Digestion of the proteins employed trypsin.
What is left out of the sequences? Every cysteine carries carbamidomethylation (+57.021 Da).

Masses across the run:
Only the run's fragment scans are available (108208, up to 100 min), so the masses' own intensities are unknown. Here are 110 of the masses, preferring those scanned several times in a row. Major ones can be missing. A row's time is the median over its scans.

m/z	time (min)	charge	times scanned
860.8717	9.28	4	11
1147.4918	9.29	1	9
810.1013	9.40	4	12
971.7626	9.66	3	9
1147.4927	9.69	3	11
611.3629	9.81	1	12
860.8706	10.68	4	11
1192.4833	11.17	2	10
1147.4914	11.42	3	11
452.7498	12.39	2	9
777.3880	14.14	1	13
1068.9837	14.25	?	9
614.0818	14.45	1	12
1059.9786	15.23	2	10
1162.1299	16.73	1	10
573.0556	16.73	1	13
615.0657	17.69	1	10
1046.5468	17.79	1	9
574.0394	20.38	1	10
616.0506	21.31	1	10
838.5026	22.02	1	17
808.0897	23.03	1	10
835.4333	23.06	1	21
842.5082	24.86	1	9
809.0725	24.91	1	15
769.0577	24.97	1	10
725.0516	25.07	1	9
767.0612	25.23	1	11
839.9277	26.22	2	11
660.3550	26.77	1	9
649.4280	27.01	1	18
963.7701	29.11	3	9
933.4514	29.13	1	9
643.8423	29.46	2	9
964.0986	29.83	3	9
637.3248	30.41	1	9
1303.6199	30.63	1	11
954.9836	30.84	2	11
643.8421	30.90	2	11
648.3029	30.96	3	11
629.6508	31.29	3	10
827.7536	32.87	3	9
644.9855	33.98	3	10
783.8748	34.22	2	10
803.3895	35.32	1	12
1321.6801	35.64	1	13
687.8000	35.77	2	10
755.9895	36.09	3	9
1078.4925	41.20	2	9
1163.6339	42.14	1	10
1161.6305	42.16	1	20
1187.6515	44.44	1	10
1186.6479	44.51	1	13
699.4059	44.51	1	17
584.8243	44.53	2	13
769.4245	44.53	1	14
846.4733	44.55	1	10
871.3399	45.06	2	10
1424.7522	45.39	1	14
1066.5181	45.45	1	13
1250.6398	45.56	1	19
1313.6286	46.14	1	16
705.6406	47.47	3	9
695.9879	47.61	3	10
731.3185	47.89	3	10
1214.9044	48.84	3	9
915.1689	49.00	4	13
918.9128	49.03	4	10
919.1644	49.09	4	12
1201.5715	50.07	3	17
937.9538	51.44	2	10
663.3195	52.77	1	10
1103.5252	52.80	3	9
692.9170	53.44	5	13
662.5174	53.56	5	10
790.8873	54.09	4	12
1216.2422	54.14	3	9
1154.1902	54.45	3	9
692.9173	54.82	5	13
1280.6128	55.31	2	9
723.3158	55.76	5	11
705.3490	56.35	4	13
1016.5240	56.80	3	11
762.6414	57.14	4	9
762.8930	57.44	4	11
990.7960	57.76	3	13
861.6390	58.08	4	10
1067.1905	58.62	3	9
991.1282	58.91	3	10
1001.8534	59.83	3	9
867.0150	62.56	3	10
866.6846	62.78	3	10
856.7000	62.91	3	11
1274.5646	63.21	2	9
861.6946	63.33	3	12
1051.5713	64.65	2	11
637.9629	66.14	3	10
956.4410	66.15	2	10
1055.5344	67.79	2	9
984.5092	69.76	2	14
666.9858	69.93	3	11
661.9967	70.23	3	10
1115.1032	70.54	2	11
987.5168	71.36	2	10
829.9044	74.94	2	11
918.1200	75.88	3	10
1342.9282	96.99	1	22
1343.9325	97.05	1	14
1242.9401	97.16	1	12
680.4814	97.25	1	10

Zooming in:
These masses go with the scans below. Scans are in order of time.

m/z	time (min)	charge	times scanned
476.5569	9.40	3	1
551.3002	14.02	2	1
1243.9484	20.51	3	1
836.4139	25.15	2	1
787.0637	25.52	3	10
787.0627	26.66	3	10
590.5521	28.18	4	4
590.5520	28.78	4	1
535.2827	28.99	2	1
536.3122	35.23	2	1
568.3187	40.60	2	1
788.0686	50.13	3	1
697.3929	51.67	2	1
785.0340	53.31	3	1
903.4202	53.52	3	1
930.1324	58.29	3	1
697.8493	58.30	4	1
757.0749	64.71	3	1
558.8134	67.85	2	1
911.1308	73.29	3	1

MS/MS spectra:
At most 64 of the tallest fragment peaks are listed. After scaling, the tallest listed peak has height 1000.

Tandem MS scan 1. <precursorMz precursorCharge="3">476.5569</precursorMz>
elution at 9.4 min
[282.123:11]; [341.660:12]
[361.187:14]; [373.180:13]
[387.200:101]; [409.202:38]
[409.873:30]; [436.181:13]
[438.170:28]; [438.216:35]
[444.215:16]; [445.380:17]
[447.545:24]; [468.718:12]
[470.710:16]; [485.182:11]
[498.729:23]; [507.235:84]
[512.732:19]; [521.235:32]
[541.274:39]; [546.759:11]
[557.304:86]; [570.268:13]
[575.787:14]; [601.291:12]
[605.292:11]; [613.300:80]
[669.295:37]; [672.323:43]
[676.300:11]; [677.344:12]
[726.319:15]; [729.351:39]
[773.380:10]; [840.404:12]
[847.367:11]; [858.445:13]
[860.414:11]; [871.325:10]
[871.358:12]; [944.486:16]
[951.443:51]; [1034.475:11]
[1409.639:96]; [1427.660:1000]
Marked peaks:
387.200	y3
557.304	y5
672.323	y6
729.351	y7
944.486	y9
541.274	y10^2
613.300	y12^2
409.202	y12^3
447.545	y13^3
871.358	b9
436.181	b9^2
521.235	b11^2
575.787	y11-H2O^2
1427.660	precursor
Match: SDGSHSKGDGIPDR, probability 0.99

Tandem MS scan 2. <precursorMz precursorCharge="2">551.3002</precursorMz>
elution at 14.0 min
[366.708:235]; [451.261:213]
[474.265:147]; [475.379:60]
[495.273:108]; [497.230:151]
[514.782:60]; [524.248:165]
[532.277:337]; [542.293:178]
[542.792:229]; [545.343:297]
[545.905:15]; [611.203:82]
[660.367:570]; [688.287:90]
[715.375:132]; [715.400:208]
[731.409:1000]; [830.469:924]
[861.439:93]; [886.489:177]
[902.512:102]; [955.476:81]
Marked peaks:
545.343	y4
660.367	y5
731.409	y6
830.469	y7
451.261	y8^2
955.476	b9
542.293	precursor-H2O^2
542.792	precursor-NH3^2
Match: EAAVADLERK, probability 0.99

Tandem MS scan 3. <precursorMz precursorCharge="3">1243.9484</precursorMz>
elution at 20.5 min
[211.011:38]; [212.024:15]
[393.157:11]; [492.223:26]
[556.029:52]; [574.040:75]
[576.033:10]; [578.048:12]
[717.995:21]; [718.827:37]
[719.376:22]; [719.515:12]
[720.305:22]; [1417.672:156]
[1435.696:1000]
Marked peaks: none
Match: none found

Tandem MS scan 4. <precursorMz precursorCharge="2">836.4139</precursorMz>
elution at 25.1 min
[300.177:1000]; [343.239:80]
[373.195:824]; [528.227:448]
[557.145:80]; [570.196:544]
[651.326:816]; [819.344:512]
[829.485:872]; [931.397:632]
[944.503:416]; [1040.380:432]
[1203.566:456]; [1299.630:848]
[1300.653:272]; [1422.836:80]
Marked peaks:
829.485	y8
944.503	y9
1299.630	y12
373.195	b3
Match: CVLPEEDSGELAKPK, probability 0.60

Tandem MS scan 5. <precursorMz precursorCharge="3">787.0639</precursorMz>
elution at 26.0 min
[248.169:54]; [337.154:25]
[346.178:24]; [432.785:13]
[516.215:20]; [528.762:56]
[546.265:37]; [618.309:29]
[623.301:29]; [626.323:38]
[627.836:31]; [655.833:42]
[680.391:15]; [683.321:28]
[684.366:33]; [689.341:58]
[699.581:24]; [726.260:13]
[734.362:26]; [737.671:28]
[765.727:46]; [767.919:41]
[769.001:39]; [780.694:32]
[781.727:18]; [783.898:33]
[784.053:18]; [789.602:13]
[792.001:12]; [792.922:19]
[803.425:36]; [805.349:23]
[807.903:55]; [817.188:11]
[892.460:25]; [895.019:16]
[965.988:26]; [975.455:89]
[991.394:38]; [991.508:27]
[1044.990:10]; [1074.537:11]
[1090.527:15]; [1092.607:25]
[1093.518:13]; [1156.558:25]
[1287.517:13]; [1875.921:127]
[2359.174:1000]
Marked peaks:
1090.527	y9
734.362	y12^2
783.898	y13^2
892.460	b8
1156.558	b10
975.455	y8-H2O
626.323	b11-H2O^2
765.727	precursor-CH4SO^3
2359.174	precursor
Match: GQPREPQVYTLPPSREEM(+15.99)TK, probability 0.30; GQPREPQVYTLPP(+15.99)SREEMTK, probability 0.05

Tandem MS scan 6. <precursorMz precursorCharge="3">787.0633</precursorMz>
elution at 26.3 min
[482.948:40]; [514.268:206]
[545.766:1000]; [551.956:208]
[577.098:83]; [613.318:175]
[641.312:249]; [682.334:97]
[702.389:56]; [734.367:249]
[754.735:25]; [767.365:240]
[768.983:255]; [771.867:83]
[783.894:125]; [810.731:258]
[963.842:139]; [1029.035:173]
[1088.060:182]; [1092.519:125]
Marked peaks:
545.766	y9^2
734.367	y12^2
783.894	y13^2
Match: GQPREPQVYTLPPSREEM(+15.99)TK, probability 0.25; GQPREPQVYTLP(+15.99)PSREEMTK, probability 0.05; GQPREPQVYTLPP(+15.99)SREEMTK, probability 0.05

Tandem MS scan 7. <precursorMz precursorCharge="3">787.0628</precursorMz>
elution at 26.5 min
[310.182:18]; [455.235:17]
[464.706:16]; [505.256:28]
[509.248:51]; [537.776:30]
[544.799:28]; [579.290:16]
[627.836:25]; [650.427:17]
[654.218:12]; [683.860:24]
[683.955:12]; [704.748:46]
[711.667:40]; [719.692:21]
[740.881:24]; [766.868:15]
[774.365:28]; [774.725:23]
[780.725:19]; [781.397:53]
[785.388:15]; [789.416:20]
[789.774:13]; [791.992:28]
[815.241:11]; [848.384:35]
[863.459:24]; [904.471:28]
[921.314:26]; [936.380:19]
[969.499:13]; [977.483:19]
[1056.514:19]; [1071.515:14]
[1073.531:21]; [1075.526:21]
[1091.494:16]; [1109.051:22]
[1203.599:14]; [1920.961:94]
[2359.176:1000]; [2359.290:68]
Marked peaks:
977.483	y8
537.776	y9^2
455.235	b4
1071.515	b9
1056.514	b18^2
781.397	precursor-NH3^3
2359.176	precursor
Match: GQP(+15.99)REPQVYTLPPSREEMTK, probability 0.15; GQPREP(+15.99)QVYTLPPSREEMTK, probability 0.15

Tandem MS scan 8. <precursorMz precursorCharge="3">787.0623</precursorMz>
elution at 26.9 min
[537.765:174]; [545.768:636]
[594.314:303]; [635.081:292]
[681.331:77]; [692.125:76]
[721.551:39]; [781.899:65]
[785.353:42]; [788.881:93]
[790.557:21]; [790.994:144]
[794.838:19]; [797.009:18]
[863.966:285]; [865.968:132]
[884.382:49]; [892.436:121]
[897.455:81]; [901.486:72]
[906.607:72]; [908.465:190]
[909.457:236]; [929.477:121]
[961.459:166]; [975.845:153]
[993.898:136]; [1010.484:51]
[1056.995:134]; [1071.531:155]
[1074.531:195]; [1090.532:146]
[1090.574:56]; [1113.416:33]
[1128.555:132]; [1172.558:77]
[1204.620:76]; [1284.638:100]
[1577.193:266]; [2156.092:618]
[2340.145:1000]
Marked peaks:
1074.531	y9
537.765	y9^2
594.314	y10^2
681.331	b6
908.465	b8
1071.531	b9
1172.558	b10
2156.092	y18-H2O
Match: GQP(+15.99)REPQVYTLPPSREEMTK, probability 0.20; GQPREP(+15.99)QVYTLPPSREEMTK, probability 0.20

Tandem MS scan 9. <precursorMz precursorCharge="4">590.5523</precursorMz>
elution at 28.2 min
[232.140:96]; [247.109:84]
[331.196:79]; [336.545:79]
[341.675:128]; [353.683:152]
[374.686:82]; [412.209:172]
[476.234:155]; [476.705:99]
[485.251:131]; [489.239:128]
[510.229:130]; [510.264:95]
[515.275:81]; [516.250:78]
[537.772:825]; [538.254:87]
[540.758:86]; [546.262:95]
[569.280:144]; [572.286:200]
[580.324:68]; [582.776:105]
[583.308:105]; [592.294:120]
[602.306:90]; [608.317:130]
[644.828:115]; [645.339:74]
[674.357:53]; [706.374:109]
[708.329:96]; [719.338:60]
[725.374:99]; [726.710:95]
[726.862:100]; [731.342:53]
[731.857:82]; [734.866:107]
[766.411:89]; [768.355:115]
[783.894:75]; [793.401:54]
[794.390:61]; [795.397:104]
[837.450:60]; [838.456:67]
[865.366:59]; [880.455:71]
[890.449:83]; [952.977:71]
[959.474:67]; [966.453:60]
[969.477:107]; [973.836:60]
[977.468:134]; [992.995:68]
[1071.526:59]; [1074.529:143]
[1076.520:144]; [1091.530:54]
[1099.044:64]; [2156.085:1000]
Marked peaks:
793.401	y6
977.468	y8
489.239	y8^2
1074.529	y9
537.772	y9^2
644.828	y11^2
952.977	y16^2
725.374	y18^3
1071.526	b9
783.894	b14^2
959.474	y8-H2O
2156.085	y18-H2O
890.449	b8-H2O
731.857	b13-NH3^2
Match: GQP(+15.99)REPQVYTLPPSREEMTK, probability 0.30; GQPREP(+15.99)QVYTLPPSREEMTK, probability 0.05

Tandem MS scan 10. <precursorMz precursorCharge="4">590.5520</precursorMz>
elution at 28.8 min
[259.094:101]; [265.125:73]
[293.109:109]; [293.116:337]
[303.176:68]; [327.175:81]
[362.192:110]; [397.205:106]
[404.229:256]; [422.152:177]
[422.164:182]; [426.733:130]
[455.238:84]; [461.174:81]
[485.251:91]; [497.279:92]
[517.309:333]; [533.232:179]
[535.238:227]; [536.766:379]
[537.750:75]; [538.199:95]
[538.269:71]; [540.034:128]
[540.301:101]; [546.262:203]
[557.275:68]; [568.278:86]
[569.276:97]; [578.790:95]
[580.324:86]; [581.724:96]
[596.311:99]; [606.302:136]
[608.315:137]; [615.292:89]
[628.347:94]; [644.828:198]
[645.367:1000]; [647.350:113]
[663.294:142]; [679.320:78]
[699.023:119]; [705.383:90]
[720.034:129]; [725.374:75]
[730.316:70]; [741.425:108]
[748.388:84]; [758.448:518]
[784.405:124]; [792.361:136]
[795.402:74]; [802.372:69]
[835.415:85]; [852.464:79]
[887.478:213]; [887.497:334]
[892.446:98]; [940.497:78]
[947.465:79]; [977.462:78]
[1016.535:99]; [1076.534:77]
Marked peaks: none
Match: unassigned

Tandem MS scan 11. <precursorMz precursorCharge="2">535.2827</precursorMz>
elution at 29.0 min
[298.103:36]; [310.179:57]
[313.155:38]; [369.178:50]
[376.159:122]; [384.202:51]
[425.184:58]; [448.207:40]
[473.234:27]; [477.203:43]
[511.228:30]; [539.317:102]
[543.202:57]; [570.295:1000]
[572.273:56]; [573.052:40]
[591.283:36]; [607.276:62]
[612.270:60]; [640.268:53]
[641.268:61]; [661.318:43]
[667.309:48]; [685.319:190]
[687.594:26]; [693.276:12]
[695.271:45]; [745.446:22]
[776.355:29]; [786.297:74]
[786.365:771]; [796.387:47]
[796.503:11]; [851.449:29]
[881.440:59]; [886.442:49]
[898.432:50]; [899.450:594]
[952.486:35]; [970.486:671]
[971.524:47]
Marked peaks:
310.179	y2
473.234	y3
570.295	y4
685.319	y5
786.365	y6
899.450	y7
970.486	y8
667.309	y5-H2O
881.440	y7-H2O
Match: VAITDPYYK, probability 0.99

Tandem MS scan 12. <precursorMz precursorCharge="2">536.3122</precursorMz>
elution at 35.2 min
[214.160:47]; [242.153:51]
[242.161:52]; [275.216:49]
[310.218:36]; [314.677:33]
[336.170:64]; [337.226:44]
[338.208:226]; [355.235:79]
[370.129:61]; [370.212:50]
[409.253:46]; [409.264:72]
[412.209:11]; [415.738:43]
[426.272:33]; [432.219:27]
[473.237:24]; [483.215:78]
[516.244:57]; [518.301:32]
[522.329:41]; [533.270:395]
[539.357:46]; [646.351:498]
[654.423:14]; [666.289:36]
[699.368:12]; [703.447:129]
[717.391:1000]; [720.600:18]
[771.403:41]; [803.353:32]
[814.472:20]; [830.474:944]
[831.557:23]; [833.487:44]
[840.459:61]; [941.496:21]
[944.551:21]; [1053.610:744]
Marked peaks:
432.219	y3
533.270	y4
646.351	y5
717.391	y6
830.474	y7
415.738	y7^2
242.153	b2
355.235	b3
426.272	b4
539.357	b5
516.244	y4-NH3
314.677	y5-H2O^2
337.226	b3-H2O
338.208	b3-NH3
522.329	b5-NH3
Match: QLLALTQER, probability 0.99

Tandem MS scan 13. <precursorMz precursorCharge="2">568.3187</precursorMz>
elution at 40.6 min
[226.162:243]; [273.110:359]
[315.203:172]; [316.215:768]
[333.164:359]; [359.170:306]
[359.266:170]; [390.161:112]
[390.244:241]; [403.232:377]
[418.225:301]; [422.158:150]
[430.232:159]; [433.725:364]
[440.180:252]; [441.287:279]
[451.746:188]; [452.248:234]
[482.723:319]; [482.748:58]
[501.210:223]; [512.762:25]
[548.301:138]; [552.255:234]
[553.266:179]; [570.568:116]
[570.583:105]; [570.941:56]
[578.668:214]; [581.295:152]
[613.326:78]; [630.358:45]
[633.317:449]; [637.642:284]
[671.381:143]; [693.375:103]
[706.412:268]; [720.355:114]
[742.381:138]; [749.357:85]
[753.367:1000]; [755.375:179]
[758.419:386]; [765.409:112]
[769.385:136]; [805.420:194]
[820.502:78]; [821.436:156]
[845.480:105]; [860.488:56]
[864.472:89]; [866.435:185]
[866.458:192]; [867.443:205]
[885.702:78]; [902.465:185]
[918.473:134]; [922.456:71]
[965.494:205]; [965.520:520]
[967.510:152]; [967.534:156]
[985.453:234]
Marked peaks:
315.203	y3
430.232	y4
753.367	y6
866.458	y7
433.725	y7^2
965.520	y8
706.412	b6
821.436	b7
918.473	b8
552.255	internal LWHD
Match: GLVLWHDPAK, probability 0.99

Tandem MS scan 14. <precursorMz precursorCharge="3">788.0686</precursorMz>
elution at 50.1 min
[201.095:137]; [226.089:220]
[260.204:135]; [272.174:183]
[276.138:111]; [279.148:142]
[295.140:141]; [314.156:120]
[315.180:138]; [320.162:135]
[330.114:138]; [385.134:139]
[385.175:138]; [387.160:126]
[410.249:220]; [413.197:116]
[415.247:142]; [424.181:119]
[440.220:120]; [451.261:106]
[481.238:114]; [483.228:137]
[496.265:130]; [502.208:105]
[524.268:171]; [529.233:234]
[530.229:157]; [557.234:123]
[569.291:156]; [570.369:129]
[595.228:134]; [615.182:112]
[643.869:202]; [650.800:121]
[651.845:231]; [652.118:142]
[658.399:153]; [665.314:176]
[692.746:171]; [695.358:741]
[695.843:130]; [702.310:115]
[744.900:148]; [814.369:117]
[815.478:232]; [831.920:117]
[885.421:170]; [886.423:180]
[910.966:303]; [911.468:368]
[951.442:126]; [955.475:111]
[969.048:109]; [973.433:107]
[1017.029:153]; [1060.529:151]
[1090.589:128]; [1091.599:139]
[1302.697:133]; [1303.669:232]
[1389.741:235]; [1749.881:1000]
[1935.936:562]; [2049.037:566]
Marked peaks:
272.174	y2
570.369	y5
815.478	y8
1090.589	y11
1302.697	y13
651.845	y13^2
695.358	y14^2
744.900	y15^2
831.920	y17^2
1749.881	y18
910.966	y19^2
1935.936	y20
2049.037	y21
1060.529	b11
524.268	b5-H2O
955.475	b10-H2O
276.138	internal GAF
911.468	y19^2 13C
1091.599	y11 13C
Match: EALLDASSSVSPDGAFASSVAKPR, probability 0.99

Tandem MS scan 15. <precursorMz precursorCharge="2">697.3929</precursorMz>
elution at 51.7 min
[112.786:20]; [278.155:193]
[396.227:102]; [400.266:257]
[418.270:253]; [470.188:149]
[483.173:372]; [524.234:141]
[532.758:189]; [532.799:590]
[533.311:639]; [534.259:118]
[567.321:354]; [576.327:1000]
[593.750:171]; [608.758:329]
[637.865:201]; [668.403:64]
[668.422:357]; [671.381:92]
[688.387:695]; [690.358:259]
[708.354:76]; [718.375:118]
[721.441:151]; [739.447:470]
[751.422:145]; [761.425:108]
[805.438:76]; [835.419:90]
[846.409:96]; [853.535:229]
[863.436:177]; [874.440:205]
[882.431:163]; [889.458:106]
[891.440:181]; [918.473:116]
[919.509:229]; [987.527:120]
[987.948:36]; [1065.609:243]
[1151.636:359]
Marked peaks:
418.270	y4
668.403	y6
739.447	y7
532.799	y10^2
1151.636	y11
576.327	y11^2
863.436	b8
721.441	y7-H2O
567.321	y11-H2O^2
524.234	b5-H2O
708.354	b7-H2O
688.387	precursor-H2O^2
Match: ELSPDIAHLASLK, probability 0.65

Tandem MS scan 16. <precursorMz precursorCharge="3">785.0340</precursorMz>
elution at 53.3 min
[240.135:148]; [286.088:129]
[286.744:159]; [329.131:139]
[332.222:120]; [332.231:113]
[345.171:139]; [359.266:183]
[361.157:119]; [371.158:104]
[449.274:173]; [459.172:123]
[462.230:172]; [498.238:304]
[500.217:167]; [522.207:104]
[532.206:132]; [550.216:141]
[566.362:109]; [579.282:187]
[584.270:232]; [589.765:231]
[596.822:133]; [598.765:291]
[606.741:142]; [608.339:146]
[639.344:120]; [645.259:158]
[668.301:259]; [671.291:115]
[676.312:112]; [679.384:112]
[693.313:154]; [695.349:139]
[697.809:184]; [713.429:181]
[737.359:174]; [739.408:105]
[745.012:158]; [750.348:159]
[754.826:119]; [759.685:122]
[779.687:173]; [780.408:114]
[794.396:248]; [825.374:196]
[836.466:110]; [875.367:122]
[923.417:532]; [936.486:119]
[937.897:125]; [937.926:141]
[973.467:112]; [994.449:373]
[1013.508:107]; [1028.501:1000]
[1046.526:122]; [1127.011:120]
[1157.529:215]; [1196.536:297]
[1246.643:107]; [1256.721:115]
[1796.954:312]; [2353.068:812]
Marked peaks:
332.231	y3
608.339	y5
679.384	y6
794.396	y7
1028.501	y9
1157.529	y10
579.282	y10^2
737.359	b7
923.417	b9
994.449	b10
1196.536	b12
598.765	b12^2
462.230	y8-H2O^2
589.765	b12-H2O^2
697.809	b14-H2O^2
937.897	b18-H2O^2
2353.068	precursor
Match: NLDHGVTGEAMAESFDAFEKGK, probability 0.90

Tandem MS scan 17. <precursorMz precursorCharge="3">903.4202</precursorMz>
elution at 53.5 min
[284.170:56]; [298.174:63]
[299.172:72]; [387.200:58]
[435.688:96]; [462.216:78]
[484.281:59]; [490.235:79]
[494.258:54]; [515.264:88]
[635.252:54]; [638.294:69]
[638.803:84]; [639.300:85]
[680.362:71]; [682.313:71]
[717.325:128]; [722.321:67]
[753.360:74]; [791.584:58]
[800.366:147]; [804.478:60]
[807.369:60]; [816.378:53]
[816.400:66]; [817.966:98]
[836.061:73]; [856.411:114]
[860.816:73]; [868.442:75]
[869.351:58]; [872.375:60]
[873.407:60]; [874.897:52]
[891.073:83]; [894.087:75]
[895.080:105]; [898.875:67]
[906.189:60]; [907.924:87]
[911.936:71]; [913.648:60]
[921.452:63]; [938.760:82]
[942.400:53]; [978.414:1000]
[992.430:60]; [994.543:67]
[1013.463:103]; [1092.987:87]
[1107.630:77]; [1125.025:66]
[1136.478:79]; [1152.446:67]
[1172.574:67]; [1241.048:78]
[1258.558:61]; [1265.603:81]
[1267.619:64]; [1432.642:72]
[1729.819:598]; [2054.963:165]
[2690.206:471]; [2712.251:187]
Marked peaks:
635.252	y5
869.351	y7
638.803	y11^2
682.313	y12^2
722.321	b6
1432.642	b13
856.411	b16^2
1172.574	b21^2
1265.603	b23^2
717.325	y13-NH3^2
942.400	b8-H2O
911.936	b17-NH3^2
639.300	y11^2 13C
Match: VYACEVTHQGLSSPVT(-18.01)KSFNRGEC, probability 0.35

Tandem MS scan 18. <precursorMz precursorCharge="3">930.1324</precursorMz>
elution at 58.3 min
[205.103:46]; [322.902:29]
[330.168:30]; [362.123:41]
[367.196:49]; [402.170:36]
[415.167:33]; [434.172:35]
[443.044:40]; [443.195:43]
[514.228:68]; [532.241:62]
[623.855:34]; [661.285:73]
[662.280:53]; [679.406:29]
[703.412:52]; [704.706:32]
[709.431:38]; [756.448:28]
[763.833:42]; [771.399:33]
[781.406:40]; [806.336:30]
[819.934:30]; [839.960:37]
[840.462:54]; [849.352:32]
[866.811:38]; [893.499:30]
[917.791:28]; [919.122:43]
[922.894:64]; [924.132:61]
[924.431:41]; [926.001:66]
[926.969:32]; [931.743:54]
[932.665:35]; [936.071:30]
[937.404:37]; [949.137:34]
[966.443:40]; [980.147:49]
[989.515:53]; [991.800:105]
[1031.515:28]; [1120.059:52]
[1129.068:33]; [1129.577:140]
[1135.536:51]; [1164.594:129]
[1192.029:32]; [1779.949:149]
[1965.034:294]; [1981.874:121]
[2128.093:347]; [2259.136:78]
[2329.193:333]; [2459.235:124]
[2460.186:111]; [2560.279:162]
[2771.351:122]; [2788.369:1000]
Marked peaks:
781.406	y6
839.960	y14^2
1779.949	y15
926.001	y16^2
1965.034	y17
2128.093	y18
1129.068	y19^2
1164.594	y20^2
2459.235	y21
2560.279	y22
330.168	b3
532.241	b5
661.285	b6
1120.059	y19-H2O^2
443.195	b4-H2O
514.228	b5-H2O
806.336	b7-H2O
924.132	precursor-H2O^3
2788.369	precursor
840.462	y14^2 13C
Match: EVTMAEYNATPLVYLQSPDRHPTR, probability 0.90

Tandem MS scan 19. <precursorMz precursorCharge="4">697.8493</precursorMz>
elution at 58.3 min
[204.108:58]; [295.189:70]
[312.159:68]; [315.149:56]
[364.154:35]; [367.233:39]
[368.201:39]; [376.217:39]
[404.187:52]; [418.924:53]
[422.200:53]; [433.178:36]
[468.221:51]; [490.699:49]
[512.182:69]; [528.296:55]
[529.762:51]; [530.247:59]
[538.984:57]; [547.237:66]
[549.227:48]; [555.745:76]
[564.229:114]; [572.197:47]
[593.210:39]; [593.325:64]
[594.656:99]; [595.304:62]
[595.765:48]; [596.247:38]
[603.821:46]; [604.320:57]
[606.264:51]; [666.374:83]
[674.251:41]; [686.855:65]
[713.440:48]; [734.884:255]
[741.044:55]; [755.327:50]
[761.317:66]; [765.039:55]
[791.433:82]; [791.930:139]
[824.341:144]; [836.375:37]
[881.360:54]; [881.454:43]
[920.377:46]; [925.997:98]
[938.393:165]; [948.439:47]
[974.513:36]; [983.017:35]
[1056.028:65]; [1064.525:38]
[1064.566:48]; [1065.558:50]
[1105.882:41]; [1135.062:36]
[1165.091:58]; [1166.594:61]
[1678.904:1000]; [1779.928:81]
Marked peaks:
666.374	y5
603.821	y10^2
734.884	y12^2
791.433	y13^2
1678.904	y14
1779.928	y15
925.997	y16^2
983.017	y17^2
1064.566	y18^2
824.341	b7
938.393	b8
595.304	y10-NH3^2
974.513	y17-NH3^2
1056.028	y18-NH3^2
312.159	b3-H2O
920.377	b8-H2O
433.178	internal TMAE
604.320	y10^2 13C
791.930	y13^2 13C
Match: EVTMAEYNATPLVYLQSPDRHPTR, probability 0.90

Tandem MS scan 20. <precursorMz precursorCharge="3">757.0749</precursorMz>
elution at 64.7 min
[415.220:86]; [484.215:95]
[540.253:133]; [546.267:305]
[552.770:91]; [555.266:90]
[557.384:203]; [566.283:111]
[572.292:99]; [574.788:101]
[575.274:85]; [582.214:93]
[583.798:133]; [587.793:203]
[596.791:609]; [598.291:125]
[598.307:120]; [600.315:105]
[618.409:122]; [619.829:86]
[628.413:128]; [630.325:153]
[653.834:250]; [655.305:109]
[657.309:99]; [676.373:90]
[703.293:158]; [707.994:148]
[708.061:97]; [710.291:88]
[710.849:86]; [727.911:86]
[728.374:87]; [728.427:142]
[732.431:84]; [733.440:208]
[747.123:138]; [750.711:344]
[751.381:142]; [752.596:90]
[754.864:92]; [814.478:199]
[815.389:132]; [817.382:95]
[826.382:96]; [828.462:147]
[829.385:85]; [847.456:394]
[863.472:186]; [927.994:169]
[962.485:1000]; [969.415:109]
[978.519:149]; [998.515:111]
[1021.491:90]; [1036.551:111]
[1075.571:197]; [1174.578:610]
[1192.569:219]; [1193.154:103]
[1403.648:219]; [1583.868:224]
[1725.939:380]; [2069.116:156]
Marked peaks:
557.384	y5
628.413	y6
814.478	y8
727.911	y14^2
1583.868	y15
1725.939	y17
863.472	y17^2
927.994	y18^2
978.519	y19^2
2069.116	y20
415.220	b4
815.389	b8
728.374	b14^2
998.515	b20^2
598.307	b12-H2O^2
Match: AELTEAAEAQKAELGEALGLVR, probability 0.90

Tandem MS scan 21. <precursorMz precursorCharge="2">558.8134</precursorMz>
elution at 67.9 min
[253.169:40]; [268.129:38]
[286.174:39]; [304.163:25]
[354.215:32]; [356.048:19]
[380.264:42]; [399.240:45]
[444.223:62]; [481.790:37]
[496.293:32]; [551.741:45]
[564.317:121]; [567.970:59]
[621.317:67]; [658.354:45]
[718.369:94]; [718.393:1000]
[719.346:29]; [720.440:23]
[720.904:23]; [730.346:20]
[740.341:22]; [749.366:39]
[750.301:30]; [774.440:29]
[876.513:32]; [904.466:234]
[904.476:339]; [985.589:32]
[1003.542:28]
Marked peaks:
304.163	y2
564.317	y4
718.393	y6
904.466	y7
1003.542	y8
399.240	b3
496.293	b4
444.223	y7-NH3^2
Match: IVWPGLFER, probability 0.99

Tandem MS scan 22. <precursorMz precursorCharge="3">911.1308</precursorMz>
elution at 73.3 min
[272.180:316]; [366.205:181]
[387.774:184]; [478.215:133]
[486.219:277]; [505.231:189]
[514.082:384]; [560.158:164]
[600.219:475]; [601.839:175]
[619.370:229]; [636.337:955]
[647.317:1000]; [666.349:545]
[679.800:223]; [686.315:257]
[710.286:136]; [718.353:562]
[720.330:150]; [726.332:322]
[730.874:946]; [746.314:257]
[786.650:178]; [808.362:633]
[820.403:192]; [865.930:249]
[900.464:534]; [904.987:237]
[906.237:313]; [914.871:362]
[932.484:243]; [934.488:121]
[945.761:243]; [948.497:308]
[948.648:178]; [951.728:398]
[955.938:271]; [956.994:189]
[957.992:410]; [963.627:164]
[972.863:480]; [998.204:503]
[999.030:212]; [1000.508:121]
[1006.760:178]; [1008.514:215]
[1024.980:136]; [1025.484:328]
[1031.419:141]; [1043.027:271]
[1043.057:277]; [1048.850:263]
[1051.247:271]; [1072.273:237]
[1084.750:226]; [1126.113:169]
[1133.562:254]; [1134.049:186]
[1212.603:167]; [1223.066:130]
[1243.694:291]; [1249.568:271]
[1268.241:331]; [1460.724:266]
Marked peaks:
647.317	y5
718.353	y6
932.484	y8
636.337	y11^2
486.219	b5
666.349	b13^2
1460.724	b14
730.874	b14^2
900.464	b17^2
956.994	b18^2
1043.027	b20^2
948.497	b18-NH3^2
505.231	internal DFLE
Match: IAGEDGTKLADFLEPELITAPYDPR, probability 0.90

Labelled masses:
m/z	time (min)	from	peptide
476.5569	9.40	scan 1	SDGSHSKGDGIPDR
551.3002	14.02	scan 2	EAAVADLERK
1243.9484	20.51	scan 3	no label
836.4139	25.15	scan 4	CVLPEEDSGELAKPK (uncertain)
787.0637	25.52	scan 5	GQPREPQVYTLPPSREEM(+15.99)TK (only a guess)
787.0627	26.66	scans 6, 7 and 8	GQPREPQVYTLPPSREEM(+15.99)TK (only a guess)
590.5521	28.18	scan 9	GQP(+15.99)REPQVYTLPPSREEMTK (only a guess)
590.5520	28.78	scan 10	no label
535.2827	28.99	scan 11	VAITDPYYK
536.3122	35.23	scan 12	QLLALTQER
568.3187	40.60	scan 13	GLVLWHDPAK
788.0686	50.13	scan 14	EALLDASSSVSPDGAFASSVAKPR
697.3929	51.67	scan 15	ELSPDIAHLASLK (uncertain)
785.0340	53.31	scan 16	NLDHGVTGEAMAESFDAFEKGK
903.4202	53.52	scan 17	VYACEVTHQGLSSPVT(-18.01)KSFNRGEC (only a guess)
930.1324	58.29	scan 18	EVTMAEYNATPLVYLQSPDRHPTR
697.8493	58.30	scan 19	EVTMAEYNATPLVYLQSPDRHPTR
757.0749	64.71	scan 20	AELTEAAEAQKAELGEALGLVR
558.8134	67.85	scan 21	IVWPGLFER
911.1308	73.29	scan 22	IAGEDGTKLADFLEPELITAPYDPR